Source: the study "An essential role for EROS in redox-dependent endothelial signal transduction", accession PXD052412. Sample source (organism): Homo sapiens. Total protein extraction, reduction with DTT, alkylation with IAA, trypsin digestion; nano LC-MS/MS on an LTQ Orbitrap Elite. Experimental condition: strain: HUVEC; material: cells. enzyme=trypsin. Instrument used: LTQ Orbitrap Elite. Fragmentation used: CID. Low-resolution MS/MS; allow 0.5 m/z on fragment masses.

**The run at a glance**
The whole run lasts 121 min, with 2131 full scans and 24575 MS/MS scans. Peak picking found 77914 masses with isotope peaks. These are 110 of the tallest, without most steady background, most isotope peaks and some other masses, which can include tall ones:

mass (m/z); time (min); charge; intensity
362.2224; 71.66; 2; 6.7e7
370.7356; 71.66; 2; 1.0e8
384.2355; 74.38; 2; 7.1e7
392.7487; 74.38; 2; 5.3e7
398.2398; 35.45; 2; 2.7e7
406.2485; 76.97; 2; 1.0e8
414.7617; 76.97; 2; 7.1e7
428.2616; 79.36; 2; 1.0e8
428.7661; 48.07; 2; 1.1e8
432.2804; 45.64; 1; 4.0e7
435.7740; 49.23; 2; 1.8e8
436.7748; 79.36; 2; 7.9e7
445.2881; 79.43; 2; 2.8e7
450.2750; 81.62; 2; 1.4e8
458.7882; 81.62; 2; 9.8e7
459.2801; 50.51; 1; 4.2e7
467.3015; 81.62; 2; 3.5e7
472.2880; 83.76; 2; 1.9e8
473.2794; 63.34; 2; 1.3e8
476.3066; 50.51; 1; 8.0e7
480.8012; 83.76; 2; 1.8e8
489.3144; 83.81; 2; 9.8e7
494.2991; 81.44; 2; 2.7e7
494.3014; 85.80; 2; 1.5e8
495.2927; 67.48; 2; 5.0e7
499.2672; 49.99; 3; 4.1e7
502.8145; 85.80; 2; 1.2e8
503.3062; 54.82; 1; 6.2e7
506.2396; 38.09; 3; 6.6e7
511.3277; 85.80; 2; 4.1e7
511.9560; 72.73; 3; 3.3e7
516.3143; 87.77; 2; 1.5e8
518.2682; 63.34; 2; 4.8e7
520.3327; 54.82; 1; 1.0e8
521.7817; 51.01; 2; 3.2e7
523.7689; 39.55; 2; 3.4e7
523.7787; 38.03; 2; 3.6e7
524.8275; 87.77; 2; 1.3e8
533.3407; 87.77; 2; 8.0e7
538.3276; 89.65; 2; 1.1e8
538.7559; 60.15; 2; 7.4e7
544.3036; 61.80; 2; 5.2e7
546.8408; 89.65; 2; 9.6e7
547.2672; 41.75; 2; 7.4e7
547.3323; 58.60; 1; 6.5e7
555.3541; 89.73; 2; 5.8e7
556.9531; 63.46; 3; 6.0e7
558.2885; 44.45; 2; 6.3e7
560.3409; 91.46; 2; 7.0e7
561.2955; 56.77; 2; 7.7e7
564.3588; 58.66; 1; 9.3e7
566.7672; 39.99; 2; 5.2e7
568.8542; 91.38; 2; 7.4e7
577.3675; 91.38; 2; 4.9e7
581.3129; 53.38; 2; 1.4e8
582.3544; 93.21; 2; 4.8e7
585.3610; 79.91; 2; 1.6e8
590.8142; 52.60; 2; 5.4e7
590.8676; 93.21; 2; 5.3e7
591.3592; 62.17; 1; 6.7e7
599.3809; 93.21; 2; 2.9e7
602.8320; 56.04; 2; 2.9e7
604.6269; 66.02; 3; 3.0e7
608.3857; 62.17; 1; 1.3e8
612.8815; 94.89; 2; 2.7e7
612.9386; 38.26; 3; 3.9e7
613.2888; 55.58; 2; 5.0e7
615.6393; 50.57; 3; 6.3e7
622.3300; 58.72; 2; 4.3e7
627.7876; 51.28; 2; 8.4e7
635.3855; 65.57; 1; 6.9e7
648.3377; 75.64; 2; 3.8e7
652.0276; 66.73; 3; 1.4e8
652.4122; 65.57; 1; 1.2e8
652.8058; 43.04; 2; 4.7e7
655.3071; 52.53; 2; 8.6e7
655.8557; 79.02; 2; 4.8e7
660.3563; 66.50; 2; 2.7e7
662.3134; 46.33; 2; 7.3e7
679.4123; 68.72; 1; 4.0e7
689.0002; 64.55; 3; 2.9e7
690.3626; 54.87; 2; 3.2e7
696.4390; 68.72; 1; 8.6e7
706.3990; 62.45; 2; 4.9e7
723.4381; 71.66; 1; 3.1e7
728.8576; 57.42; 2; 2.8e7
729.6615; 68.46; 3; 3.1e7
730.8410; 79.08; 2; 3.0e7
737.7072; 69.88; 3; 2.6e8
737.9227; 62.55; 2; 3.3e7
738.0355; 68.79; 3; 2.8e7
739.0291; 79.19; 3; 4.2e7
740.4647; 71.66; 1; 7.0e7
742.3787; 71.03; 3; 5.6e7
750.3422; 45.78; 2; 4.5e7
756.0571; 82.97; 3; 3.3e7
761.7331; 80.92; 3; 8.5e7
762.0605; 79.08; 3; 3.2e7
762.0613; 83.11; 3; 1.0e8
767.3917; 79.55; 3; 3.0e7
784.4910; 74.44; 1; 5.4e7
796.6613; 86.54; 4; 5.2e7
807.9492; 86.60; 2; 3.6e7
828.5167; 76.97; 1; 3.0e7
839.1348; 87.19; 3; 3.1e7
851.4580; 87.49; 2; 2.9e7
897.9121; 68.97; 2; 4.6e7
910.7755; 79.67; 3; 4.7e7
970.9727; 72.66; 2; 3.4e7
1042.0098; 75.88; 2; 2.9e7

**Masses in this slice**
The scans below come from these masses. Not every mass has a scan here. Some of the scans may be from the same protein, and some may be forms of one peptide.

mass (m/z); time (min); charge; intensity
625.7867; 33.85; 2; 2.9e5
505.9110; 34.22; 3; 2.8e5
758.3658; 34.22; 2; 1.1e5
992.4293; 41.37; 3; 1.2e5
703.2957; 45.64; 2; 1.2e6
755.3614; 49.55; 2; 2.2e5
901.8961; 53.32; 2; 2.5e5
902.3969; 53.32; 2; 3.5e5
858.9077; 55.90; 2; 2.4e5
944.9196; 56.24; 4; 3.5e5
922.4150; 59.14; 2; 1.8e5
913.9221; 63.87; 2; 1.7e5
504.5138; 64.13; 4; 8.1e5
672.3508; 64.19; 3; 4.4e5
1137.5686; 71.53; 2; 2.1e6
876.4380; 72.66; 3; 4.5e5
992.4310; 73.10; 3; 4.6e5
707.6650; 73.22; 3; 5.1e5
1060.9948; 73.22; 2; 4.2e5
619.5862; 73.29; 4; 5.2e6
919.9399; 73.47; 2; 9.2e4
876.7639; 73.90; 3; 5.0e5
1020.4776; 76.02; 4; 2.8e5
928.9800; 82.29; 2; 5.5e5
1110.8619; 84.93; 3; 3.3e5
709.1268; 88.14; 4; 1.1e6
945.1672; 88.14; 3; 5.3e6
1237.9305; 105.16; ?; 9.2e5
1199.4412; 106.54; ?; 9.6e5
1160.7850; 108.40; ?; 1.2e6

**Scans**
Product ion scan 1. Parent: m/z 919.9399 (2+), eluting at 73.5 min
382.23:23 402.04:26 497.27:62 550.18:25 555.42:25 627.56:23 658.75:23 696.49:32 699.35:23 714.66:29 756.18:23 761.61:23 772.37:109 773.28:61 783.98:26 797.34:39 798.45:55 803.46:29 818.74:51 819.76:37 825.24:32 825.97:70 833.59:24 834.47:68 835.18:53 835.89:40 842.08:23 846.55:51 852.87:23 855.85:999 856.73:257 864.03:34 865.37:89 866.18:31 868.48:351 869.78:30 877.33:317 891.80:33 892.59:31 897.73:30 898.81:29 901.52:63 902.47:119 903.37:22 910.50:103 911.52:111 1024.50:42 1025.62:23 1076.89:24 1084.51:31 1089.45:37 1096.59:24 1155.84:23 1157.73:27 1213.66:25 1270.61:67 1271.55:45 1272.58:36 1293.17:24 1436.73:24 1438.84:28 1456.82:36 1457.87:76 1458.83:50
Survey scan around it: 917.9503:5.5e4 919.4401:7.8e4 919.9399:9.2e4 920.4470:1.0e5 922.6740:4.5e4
Assigned peaks: 696.49 y6+, 797.34 y7+, 910.50 y8+, 855.85 y16++, 382.23 b5+, 550.18 b7-H2O+, 1024.50 b11-H2O+
Peptide matches:
  GAPGVSVDMN[+0.9840]ITYMSPAK (0.55)
  GAPGVSVDMNITYMSPAK with an M+1 precursor (0.10)
  none of these (0.35)

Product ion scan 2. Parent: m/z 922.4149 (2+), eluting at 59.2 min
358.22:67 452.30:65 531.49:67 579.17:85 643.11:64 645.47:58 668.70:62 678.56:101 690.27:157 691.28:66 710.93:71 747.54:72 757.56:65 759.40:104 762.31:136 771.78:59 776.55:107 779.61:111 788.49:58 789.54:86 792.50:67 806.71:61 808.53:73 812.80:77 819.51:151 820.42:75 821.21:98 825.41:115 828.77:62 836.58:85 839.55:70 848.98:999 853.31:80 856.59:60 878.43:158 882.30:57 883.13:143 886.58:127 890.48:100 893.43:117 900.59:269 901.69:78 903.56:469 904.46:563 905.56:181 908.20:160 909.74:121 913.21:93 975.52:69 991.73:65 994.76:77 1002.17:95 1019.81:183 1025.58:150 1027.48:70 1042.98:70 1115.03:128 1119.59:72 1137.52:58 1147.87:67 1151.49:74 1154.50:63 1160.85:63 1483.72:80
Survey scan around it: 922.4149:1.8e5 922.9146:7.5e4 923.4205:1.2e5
Assigned peaks: 825.41 y7+, 1025.58 y9+, 1154.50 y10+, 819.51 b7+, 1483.72 b13+, 1137.52 y10-NH3+, 900.59 b8-H2O+, 820.42 b7+ 13C, 901.69 b8-H2O+ 13C
Peptide matches:
  IYEGQVEVTGDEYNVE (0.75)
  none of these (0.25)

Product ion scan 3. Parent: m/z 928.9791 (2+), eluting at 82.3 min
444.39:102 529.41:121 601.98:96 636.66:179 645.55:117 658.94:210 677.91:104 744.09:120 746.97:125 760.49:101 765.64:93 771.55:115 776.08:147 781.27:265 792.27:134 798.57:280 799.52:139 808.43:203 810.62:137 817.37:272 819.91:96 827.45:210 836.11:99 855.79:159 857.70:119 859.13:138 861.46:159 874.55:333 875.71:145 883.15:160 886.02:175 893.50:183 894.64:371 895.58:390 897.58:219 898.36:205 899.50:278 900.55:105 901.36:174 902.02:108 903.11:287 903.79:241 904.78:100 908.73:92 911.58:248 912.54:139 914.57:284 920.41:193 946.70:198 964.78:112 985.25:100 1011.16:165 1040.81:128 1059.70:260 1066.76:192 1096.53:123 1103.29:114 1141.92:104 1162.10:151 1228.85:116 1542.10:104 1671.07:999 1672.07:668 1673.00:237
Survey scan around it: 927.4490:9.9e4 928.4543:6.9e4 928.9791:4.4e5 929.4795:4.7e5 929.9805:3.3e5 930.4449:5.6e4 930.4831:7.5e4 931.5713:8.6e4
Assigned peaks: 817.37 y8+, 946.70 y9+, 1059.70 y10+, 798.57 b8+, 911.58 b9+, 1040.81 b10+, 1141.92 b11+, 1542.10 b15+, 1671.07 b16+, 893.50 b9-H2O+, 894.64 b9-NH3+, 920.41 p-H2O++, 799.52 b8+ 13C, 912.54 b9+ 13C, 1672.07 b16+ 13C
Peptide matches:
  VLGETANILETGETLEPA (0.90)

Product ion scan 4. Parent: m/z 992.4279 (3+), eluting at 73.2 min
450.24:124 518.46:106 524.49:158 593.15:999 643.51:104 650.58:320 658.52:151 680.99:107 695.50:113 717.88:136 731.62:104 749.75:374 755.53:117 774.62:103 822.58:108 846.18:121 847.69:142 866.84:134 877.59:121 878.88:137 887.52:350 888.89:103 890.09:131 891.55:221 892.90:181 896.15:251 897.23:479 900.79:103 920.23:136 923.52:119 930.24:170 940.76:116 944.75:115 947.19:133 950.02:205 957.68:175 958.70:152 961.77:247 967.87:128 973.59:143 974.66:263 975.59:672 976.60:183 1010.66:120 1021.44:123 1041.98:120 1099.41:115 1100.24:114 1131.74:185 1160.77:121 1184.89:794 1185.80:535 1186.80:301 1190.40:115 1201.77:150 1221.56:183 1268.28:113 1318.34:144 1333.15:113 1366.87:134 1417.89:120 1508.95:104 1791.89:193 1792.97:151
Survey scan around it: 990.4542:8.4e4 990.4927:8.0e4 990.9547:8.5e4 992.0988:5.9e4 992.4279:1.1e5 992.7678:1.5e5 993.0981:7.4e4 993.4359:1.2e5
Assigned peaks: 593.15 y5+, 930.24 y17++, 1791.89 b17+, 877.59 y16-H2O++, 1099.41 b10-NH3+, 887.52 b17-H2O++, 1792.97 b17+ 13C
Peptide matches:
  NCEAPYIPEVSSPTDTSNFDVDDDCLK with an M+1 precursor (0.30)
  none of these (0.70)

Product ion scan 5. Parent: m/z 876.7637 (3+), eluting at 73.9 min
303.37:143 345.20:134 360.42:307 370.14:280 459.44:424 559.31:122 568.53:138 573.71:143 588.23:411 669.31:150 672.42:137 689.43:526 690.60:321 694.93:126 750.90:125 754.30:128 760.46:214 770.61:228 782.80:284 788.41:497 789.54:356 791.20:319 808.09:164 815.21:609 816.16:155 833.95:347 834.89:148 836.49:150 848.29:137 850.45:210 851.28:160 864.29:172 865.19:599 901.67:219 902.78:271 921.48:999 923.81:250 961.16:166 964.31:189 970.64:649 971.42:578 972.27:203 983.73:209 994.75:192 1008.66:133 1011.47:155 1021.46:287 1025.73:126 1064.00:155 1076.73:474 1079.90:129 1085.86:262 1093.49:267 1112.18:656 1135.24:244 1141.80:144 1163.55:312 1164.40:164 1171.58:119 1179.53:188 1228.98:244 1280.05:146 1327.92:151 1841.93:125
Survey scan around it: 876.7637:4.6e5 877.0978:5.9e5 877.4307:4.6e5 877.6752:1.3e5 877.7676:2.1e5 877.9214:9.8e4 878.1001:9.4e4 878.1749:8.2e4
Assigned peaks: 303.37 y2+, 360.42 y3+, 459.44 y4+, 588.23 y5+, 689.43 y6+, 345.20 y6++, 788.41 y7+, 901.67 y8+, 923.81 y16++, 669.31 b8+, 815.21 b16++, 864.29 b17++, 970.64 b19++, 1021.46 b20++, 1085.86 b21++, 1135.24 b22++, 1163.55 b23++, 672.42 y6-NH3+, 1076.73 b21-H2O++
Peptide matches:
  GALNGQGALN[+0.9840]SQEEEEVIVTEVGQR (0.40)
  GALNGQGALNSQ[+0.9840]EEEEVIVTEVGQR (0.35)
  GALN[+0.9840]GQGALNSQEEEEVIVTEVGQR (0.05)
  none of these (0.20)

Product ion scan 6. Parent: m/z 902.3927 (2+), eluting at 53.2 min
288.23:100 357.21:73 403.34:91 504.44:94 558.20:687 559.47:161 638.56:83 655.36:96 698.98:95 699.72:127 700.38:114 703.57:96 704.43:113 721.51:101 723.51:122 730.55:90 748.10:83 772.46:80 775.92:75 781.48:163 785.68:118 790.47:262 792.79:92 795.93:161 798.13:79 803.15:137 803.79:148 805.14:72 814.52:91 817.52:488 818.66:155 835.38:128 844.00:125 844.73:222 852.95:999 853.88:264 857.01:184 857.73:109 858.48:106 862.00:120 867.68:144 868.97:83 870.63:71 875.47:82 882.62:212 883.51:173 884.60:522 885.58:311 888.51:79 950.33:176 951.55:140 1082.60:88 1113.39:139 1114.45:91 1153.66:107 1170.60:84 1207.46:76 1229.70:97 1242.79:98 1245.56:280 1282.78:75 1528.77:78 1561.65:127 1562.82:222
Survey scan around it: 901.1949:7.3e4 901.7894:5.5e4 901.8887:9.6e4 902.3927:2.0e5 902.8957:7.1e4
Assigned peaks: 558.20 y5+, 721.51 y6+, 835.38 y7+, 1113.39 y9+, 1170.60 y10+, 1561.65 y13+, 781.48 y13++, 852.95 b7+, 1245.56 b10+, 772.46 y13-H2O++, 950.33 y8+ or b8-H2O+, 853.88 b7+ 13C, 1114.45 y9+ 13C
Peptide matches:
  IQFDEGYDNYPGQEK with an M+1 precursor (0.75)
  IQ[+0.9840]FDEGYDNYPGQEK (0.15)

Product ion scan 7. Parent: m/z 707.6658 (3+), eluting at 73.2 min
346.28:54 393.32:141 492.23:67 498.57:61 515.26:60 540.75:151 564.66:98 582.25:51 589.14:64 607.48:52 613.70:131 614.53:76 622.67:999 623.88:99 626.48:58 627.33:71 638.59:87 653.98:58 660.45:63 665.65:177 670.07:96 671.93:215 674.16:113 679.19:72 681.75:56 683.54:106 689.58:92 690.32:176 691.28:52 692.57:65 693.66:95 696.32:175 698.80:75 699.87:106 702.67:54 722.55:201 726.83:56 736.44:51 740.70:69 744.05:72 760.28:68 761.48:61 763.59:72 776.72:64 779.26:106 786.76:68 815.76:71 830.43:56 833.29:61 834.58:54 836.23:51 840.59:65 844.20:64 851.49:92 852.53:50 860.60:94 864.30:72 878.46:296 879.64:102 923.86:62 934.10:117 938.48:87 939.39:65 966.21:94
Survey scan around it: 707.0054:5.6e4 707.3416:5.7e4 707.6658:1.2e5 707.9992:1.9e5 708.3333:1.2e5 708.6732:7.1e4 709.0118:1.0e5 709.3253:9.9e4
Assigned peaks: 393.32 y3+, 492.23 y4+, 607.48 y5+, 722.55 y6+, 851.49 y7+, 966.21 y8+, 540.75 y9++, 622.67 y10++, 671.93 y11++, 840.59 y14++, 779.26 b7+, 878.46 b8+, 938.48 b16++, 852.53 y7+ 13C, 879.64 b8+ 13C
Peptide matches:
  TQVLSSYVYNDEDDVFAR (0.99)

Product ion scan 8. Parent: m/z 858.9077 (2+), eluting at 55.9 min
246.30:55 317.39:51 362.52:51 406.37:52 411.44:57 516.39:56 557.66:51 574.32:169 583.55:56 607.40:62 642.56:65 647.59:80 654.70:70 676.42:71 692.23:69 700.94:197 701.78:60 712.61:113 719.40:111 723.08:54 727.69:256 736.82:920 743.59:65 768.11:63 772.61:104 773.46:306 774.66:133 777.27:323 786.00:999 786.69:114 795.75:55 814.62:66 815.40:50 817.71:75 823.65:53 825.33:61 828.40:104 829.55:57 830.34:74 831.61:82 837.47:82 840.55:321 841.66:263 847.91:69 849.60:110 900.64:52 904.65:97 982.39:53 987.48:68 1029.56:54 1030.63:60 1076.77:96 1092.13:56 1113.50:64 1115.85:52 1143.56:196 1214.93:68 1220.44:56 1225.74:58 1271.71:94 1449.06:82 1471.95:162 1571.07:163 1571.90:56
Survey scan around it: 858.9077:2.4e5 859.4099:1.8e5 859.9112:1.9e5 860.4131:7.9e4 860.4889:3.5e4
Assigned peaks: 246.30 y2+, 317.39 y3+, 817.71 y7+, 1143.56 y10+, 411.44 b4+, 574.32 b5+, 772.61 b7+, 900.64 b8+, 1271.71 b11+, 700.94 b12++, 1471.95 b13+, 736.82 b13++, 1571.07 b14+, 786.00 b14++, 727.69 b13-H2O++, 777.27 b14-H2O++, 1571.90 b14+ 13C
Peptide matches:
  HSSVYPTQEELEAVQ (0.99)

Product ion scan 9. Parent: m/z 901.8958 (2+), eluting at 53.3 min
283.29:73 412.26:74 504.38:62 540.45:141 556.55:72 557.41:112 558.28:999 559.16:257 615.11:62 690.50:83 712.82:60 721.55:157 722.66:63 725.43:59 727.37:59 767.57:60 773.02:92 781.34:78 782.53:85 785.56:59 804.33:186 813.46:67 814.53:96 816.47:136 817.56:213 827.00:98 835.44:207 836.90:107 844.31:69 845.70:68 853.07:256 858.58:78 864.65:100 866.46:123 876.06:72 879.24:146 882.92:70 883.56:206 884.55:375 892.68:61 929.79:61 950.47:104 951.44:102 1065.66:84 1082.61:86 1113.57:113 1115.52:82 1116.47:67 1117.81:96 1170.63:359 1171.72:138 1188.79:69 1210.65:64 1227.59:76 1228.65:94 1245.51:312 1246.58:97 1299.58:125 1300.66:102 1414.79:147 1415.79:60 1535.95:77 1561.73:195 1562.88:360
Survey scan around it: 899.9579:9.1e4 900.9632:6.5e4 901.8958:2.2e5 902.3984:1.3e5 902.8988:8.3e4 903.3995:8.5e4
Assigned peaks: 558.28 y5+, 721.55 y6+, 835.44 y7+, 950.47 y8+, 1113.57 y9+, 557.41 y9++, 1170.63 y10+, 1299.58 y11+, 1414.79 y12+, 1561.73 y13+, 781.34 y13++, 504.38 b4+, 690.50 b6+, 1082.61 b9+, 1245.51 b10+, 1227.59 b10-H2O+, 559.16 y5+ 13C, 722.66 y6+ 13C, 1171.72 y10+ 13C, 1246.58 b10+ 13C, 1300.66 y11+ 13C, 1415.79 y12+ 13C
Peptide matches:
  IQFDEGYDNYPGQEK (0.99)

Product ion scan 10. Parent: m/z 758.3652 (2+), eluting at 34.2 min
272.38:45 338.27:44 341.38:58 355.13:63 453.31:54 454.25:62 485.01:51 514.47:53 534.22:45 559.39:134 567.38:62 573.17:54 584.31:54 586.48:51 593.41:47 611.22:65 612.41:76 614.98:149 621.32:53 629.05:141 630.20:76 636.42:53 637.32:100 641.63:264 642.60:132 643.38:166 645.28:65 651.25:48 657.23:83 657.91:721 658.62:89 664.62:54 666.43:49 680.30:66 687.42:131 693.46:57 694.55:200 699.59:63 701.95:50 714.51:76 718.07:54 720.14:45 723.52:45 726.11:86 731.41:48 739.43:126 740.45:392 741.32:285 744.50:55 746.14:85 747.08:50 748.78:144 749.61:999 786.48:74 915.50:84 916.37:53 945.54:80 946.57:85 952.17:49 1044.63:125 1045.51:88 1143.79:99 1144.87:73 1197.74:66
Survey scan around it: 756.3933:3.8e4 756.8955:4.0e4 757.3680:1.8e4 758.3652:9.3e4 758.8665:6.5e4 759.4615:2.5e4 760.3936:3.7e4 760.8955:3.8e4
Assigned peaks: 559.39 y5+, 687.42 y6+, 786.48 y7+, 915.50 y8+, 1044.63 y9+, 1143.79 y10+, 355.13 b3-H2O+, 454.25 b4-H2O+, 584.31 b5-NH3+, 1197.74 b10-H2O+, 749.61 p-H2O++, 916.37 y8+ 13C, 1045.51 y9+ 13C, 1144.87 y10+ 13C
Peptide matches:
  ENEVEEVKEEGPK (0.99)

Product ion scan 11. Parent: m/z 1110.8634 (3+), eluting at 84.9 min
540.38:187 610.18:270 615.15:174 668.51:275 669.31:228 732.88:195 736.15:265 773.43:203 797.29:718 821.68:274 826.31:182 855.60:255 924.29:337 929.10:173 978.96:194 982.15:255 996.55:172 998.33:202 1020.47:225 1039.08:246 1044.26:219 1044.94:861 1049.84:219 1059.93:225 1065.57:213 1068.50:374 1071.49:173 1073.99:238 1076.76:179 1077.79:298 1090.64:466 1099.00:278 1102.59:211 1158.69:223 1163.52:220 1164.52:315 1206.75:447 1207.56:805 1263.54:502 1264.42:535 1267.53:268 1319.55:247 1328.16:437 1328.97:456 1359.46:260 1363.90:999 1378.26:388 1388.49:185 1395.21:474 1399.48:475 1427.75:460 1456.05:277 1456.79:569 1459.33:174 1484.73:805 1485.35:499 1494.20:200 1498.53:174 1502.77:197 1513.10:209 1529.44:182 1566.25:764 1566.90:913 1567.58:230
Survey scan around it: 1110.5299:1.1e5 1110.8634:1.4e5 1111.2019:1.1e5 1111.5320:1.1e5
Assigned peaks: 540.38 y4+, 668.51 y5+, 797.29 y6+, 1020.47 y18++, 1164.52 y21++, 1207.56 y22++, 1264.42 y23++, 1328.97 y24++, 1363.90 y25++, 1399.48 y26++, 1456.79 y28++, 1485.35 y29++, 1566.90 y30++, 1044.94 y30+++, 996.55 b21++, 1267.53 b26++, 1513.10 b30++
Peptide matches:
  VVYGGGAAEISCALAVSQEADKCPTLEQYAMR (0.90)

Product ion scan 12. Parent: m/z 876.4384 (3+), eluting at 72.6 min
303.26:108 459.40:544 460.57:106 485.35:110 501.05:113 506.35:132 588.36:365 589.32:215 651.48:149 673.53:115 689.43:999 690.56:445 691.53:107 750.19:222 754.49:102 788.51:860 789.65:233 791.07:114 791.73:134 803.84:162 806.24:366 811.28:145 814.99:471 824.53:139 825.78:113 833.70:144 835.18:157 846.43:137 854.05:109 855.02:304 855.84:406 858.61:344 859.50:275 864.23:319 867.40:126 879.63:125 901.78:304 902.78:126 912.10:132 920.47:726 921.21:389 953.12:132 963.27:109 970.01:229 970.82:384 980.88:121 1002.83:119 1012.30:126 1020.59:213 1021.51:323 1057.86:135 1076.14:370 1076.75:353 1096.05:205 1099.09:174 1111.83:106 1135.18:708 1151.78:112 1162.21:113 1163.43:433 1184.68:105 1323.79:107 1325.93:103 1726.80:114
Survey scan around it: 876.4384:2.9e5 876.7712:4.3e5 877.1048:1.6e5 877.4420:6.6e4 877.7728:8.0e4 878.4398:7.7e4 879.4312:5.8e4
Assigned peaks: 303.26 y2+, 459.40 y4+, 588.36 y5+, 689.43 y6+, 788.51 y7+, 501.05 y9++, 1726.80 b17+, 864.23 b17++, 920.47 b18++, 970.01 b19++, 1020.59 b20++, 1163.43 b23++, 1099.09 y20-H2O++, 1184.68 y22-H2O++, 651.48 b8-H2O+, 855.02 b17-H2O++, 1076.14 b21-H2O++, 754.49 a9+, 750.19 b15++ or y13-H2O++, 460.57 y4+ 13C, 690.56 y6+ 13C, 789.65 y7+ 13C
Peptide matches:
  GALNGQGALNSQEEEEVIVTEVGQR (0.90)

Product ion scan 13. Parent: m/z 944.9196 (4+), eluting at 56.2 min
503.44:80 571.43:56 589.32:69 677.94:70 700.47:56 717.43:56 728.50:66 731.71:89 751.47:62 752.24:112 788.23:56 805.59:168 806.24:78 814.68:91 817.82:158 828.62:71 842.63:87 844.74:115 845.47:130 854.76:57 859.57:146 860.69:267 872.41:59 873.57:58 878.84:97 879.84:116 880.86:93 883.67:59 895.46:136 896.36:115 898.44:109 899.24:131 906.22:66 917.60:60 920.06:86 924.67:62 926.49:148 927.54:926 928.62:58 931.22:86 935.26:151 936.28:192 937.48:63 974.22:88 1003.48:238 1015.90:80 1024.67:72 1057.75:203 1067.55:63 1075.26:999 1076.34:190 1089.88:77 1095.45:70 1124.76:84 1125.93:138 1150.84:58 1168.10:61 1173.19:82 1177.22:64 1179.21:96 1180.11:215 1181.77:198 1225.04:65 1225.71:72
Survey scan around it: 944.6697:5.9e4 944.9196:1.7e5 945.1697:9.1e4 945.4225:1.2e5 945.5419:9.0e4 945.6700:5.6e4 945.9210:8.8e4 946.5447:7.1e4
Assigned peaks: 895.46 y16++, 1024.67 y18++, 1075.26 y19++, 1124.76 y20++, 1181.77 y21++, 1225.04 y22++, 974.22 y26+++, 752.24 b6-NH3+, 1067.55 b9-NH3+, 1057.75 y28+++ or b28+++
Peptide matches:
  QISYNYSDLDQSNVTEETPEGEEHHPVADTENK with an M+1 precursor (0.85)
  none of these (0.15)

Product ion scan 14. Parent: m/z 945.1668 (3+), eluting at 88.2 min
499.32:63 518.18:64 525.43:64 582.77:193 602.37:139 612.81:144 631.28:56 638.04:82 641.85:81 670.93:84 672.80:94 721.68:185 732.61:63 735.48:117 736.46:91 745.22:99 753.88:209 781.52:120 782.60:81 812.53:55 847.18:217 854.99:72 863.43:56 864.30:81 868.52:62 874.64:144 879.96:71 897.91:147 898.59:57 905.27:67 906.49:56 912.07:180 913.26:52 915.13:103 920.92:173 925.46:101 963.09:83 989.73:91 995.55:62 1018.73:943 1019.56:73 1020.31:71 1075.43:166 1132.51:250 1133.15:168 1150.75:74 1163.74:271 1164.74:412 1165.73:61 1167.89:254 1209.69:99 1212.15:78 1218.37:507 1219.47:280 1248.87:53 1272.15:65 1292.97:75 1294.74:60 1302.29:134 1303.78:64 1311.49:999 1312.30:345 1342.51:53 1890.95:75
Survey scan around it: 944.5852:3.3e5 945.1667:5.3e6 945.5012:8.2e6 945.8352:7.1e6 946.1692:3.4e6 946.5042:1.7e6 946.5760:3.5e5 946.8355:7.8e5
Assigned peaks: 518.18 y4+, 995.55 y9+, 1163.74 y11+, 753.88 y14++, 847.18 y16++, 897.91 y17++, 641.85 y18+++, 1018.73 y19++, 1075.43 y20++, 1132.51 y21++, 1167.89 y22++, 1218.37 y23++, 812.53 y23+++, 1311.49 y25++, 874.64 y25+++, 1302.29 y25-H2O++, 781.52 b8-NH3+
Peptide matches:
  VLGETANILETGETLEPAGAHLVLEEK (0.99)

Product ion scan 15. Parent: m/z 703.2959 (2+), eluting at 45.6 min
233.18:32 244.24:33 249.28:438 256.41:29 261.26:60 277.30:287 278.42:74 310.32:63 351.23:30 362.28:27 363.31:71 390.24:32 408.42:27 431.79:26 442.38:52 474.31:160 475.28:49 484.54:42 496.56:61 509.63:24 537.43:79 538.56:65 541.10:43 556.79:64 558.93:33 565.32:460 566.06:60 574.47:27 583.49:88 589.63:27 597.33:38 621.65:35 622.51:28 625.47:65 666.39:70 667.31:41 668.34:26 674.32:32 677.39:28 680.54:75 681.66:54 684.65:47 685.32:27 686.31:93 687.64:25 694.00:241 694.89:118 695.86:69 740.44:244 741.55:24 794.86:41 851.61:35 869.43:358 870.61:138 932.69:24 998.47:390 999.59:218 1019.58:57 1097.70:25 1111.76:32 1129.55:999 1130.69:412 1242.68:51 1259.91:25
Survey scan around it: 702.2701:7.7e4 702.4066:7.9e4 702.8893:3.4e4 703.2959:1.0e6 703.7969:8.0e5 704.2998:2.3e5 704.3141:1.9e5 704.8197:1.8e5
Assigned peaks: 310.32 y2+, 625.47 y5+, 740.44 y6+, 869.43 y7+, 998.47 y8+, 1129.55 y9+, 565.32 y9++, 1242.68 y10+, 277.30 b2+, 408.42 b3+, 537.43 b4+, 666.39 b5+, 363.31 y3-H2O+, 390.24 b3-H2O+, 249.28 a2+, 741.55 y6+ 13C, 870.61 y7+ 13C, 999.59 y8+ 13C, 1130.69 y9+ 13C
Peptide matches:
  YLMEEDEDAYK (0.99)

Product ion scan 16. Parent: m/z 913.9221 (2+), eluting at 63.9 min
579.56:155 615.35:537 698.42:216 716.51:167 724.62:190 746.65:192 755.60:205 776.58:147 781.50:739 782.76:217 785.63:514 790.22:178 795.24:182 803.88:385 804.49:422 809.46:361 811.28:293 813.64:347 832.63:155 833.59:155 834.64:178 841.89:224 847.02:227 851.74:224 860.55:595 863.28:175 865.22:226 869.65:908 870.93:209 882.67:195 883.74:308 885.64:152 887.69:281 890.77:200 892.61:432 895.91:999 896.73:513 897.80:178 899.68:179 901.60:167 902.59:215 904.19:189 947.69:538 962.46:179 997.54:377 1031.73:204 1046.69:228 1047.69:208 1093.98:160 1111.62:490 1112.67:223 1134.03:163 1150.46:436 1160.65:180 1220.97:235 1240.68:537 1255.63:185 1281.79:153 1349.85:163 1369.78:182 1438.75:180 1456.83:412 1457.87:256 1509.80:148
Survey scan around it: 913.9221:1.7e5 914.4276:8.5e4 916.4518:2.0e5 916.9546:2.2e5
Assigned peaks: 724.62 y7+, 781.50 y8+, 997.54 y10+, 1111.62 y11+, 1240.68 y12+, 1369.78 y13+, 1456.83 y14+, 785.63 y15++, 885.64 y17++, 716.51 b7+, 1160.65 b12+, 1509.80 b15+, 755.60 b15++, 869.65 b17++, 1438.75 y14-H2O+, 698.42 b7-H2O+, 1255.63 b13-H2O+, 1112.67 y11+ 13C, 1457.87 y14+ 13C
Peptide matches:
  GAEISEENSEGGLHVDLA (0.99)

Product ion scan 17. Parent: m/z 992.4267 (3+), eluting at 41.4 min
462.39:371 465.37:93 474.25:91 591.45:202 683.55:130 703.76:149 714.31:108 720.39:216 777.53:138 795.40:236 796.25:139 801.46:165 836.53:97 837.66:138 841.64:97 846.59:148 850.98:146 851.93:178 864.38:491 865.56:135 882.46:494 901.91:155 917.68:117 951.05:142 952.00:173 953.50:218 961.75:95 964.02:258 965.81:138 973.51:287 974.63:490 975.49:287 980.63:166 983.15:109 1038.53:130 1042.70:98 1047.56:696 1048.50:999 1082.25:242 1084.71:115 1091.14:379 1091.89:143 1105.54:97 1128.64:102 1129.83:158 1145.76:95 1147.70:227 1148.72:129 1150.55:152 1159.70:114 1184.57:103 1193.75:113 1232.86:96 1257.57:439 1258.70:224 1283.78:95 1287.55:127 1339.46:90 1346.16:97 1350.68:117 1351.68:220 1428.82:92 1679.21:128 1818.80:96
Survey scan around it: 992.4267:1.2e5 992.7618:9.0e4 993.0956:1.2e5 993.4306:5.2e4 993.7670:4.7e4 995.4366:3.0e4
Assigned peaks: 462.39 y4+, 591.45 y5+, 720.39 y6+, 1257.57 y10+, 1047.56 y19++, 1091.14 y20++, 795.40 b7+, 882.46 b8+, 1038.53 y19-H2O++, 864.38 b8-H2O+, 801.46 b16-H2O++, 1128.64 b21++ or y9+, 1147.70 y21++ or b11+, 1350.68 b25++ or y25-H2O++, 796.25 b7+ 13C, 865.56 b8-H2O+ 13C
Peptide matches:
  EQSHAEISPPAESGQAVEEC[+47.9847]KEEGEEK (0.35)
  none of these (0.65)

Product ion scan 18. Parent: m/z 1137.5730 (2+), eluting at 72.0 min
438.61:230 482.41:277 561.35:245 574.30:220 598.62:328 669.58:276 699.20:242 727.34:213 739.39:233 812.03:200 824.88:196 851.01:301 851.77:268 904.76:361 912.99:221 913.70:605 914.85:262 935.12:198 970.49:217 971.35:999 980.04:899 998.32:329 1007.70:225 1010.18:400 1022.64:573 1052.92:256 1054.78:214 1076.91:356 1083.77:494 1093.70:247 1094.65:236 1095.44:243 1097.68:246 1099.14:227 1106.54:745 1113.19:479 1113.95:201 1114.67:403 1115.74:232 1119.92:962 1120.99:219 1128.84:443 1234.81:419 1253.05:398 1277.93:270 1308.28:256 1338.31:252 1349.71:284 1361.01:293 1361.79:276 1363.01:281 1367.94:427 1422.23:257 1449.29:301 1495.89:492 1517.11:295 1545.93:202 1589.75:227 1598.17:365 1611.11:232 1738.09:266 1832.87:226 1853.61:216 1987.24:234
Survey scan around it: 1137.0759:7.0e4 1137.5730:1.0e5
Assigned peaks: 1022.64 y8+, 980.04 y16++, 913.70 b8+, 1495.89 b13+, 1611.11 b14+, 669.58 b6-NH3+, 739.39 b7-H2O+, 1234.81 b11-H2O+, 1349.71 b12-NH3+, 1128.84 p-H2O++, 914.85 b8+ 13C
Peptide matches:
  SLDQEIARPLENEN[+0.9840]QEFLK (0.40)
  SLDQEIARPLEN[+0.9840]ENQEFLK (0.20)
  SLDQEIARPLENENQ[+0.9840]EFLK (0.15)
  SLDQEIARPLENENQEFLK with an M+1 precursor (0.05)
  none of these (0.20)

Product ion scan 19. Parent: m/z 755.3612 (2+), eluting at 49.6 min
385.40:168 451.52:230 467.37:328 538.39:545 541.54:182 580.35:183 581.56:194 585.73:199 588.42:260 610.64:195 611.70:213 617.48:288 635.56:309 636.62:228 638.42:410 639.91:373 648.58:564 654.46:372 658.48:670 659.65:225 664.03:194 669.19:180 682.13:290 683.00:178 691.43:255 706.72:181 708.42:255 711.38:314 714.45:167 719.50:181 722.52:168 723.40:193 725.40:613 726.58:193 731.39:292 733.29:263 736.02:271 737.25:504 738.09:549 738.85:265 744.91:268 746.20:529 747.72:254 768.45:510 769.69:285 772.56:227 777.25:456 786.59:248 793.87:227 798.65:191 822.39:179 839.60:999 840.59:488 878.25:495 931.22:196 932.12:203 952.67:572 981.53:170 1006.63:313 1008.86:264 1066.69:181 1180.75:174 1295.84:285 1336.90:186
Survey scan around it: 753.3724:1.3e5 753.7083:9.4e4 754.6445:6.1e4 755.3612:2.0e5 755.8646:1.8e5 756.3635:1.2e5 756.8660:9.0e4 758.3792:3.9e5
Assigned peaks: 467.37 y3+, 538.39 y4+, 768.45 y6+, 839.60 y7+, 952.67 y8+, 1066.69 y9+, 1180.75 y10+, 1295.84 y11+, 648.58 y11++, 654.46 b6-NH3+, 746.20 p-H2O++, 840.59 y7+ 13C
Peptide matches:
  TLDNNLATEAYER (0.99)

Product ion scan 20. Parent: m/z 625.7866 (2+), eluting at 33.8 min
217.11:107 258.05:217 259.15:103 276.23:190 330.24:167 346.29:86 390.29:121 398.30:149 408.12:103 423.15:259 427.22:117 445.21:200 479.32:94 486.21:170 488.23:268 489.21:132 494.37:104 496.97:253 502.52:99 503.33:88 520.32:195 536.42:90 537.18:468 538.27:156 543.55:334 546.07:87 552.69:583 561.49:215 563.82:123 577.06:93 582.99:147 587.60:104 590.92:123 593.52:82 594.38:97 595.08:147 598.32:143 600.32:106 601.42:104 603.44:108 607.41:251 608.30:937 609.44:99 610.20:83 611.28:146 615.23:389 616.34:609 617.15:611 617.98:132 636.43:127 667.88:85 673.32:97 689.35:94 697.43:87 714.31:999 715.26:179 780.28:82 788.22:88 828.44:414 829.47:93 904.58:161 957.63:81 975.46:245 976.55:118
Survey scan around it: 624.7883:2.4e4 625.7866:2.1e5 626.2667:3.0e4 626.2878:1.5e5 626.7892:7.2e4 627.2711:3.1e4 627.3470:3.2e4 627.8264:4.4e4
Assigned peaks: 276.23 y2+, 423.15 y3+, 537.18 y4+, 486.21 b4+, 615.23 b5+, 714.31 b6+, 828.44 b7+, 975.46 b8+, 552.69 b9++, 258.05 y2-H2O+, 330.24 a3+, 617.15 p-H2O++, 538.27 y4+ 13C, 715.26 b6+ 13C, 829.47 b7+ 13C, 976.55 b8+ 13C
Peptide matches:
  NKDQEVNFQE (0.99)

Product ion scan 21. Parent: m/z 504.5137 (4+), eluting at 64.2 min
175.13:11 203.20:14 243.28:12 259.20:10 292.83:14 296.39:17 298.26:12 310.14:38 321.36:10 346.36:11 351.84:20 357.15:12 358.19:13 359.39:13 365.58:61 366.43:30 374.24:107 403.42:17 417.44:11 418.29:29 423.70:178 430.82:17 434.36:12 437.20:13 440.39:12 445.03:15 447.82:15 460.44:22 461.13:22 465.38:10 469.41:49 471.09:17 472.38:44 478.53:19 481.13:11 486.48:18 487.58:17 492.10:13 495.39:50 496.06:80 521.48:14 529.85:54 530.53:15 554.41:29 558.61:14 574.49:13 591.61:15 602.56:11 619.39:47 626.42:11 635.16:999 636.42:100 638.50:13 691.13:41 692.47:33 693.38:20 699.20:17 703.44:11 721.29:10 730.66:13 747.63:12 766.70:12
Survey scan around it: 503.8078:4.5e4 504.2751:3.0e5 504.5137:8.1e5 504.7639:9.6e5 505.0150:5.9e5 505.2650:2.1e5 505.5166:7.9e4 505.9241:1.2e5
Assigned peaks: 423.70 y11+++, 619.39 b5+, 461.13 y4-NH3+, 472.38 b4-H2O+, 374.24 y6++ or b6++, 635.16 y11++ or b11++
Peptide matches:
  QFLTEQCIASFRLCLSR (0.90)

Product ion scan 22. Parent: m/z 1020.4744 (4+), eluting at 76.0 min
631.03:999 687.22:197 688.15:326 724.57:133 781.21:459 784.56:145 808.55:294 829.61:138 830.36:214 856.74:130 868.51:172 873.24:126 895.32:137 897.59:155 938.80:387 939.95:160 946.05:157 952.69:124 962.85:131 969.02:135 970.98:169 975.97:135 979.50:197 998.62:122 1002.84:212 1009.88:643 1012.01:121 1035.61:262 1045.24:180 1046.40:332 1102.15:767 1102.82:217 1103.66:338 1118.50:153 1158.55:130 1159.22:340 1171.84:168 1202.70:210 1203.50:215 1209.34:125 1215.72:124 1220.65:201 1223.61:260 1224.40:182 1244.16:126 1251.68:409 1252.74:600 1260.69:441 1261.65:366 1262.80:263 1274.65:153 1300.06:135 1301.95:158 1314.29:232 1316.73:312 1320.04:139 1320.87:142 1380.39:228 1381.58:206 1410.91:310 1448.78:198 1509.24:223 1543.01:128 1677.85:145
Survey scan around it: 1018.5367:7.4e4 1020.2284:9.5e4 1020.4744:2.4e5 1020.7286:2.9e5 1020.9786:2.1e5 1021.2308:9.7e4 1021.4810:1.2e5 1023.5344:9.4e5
Assigned peaks: 631.03 y12++, 1009.88 y18++, 1045.24 y19++, 1102.15 y20++, 1158.55 y21++, 1251.68 y23++, 1220.65 b11+, 1448.78 b13+, 938.80 b17++, 1203.50 b11-NH3+, 1260.69 y12+ or b23++
Peptide matches:
  EQDGFTGKEEVVEQ[+0.9840]GELNATEEVWIPGEGHPESPEPK (0.15)
  EQDGFTGKEEVVEQGELNATEEVWIPGEGHPESPEPK with an M+1 precursor (0.10)
  none of these (0.75)

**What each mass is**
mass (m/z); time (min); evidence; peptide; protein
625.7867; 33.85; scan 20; NKDQEVNFQE; S100A6
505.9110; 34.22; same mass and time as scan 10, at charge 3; ENEVEEVKEEGPK; SERBP1
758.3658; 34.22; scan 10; ENEVEEVKEEGPK; SERBP1
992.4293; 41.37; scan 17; EQSHAEISPPAESGQAVEEC[+47.9847]KEEGEEK (only a guess); AKAP12, if the peptide is right
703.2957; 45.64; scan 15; YLMEEDEDAYK; RPL5
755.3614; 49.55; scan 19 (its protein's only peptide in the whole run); TLDNNLATEAYER; CDC42BPA (rests on one peptide)
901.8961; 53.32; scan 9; IQFDEGYDNYPGQEK; MRPS31
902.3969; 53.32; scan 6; IQFDEGYDNYPGQEK with an M+1 precursor (modification uncertain); MRPS31
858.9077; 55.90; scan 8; HSSVYPTQEELEAVQ; ILF3
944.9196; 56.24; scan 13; QISYNYSDLDQSNVTEETPEGEEHHPVADTENK with an M+1 precursor; SERBP1
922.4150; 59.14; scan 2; IYEGQVEVTGDEYNVE (uncertain); RPL5, if the peptide is right
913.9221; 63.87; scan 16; GAEISEENSEGGLHVDLA; EIF3M
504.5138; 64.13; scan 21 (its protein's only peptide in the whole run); QFLTEQCIASFRLCLSR; CABIN1 (rests on one peptide)
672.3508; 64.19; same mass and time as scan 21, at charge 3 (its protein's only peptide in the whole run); QFLTEQCIASFRLCLSR; CABIN1 (rests on one peptide)
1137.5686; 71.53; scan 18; SLDQEIARPLENEN[+0.9840]QEFLK (only a guess); NES, if the peptide is right
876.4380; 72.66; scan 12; GALNGQGALNSQEEEEVIVTEVGQR; AKAP12
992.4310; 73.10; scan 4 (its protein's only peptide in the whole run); NCEAPYIPEVSSPTDTSNFDVDDDCLK with an M+1 precursor (only a guess); CDC42BPA, if the peptide is right (rests on one peptide)
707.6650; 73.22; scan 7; TQVLSSYVYNDEDDVFAR; DNASE1L1
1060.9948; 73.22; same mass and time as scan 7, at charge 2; TQVLSSYVYNDEDDVFAR; DNASE1L1
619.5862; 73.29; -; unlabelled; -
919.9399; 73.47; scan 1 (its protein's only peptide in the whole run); GAPGVSVDMN[+0.9840]ITYMSPAK (uncertain); ACOT13, if the peptide is right (rests on one peptide)
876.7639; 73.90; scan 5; GALNGQGALN[+0.9840]SQEEEEVIVTEVGQR (only a guess); AKAP12, if the peptide is right
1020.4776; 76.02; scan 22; EQDGFTGKEEVVEQ[+0.9840]GELNATEEVWIPGEGHPESPEPK (only a guess); NES, if the peptide is right
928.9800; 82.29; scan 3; VLGETANILETGETLEPA; AKAP12
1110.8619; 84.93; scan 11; VVYGGGAAEISCALAVSQEADKCPTLEQYAMR; CCT5
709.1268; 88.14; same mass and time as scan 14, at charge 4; VLGETANILETGETLEPAGAHLVLEEK; AKAP12
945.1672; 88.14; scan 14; VLGETANILETGETLEPAGAHLVLEEK; AKAP12
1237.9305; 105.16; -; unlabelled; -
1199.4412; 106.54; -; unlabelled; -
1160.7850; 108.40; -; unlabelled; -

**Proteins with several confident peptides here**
- Scans 3, 12 and 14: 3 peptides of A-kinase anchor protein 12 (AKAP12, Q02952). These scans cover residues 86-110 and 1430-1456 of its 1782 residues. Scans 5 and 17 may belong here too.
- Scans 10 and 13: 2 peptides of SERPINE1 mRNA-binding protein 1 (SERBP1, Q8NC51). These scans cover residues 241-286 of its 408 residues.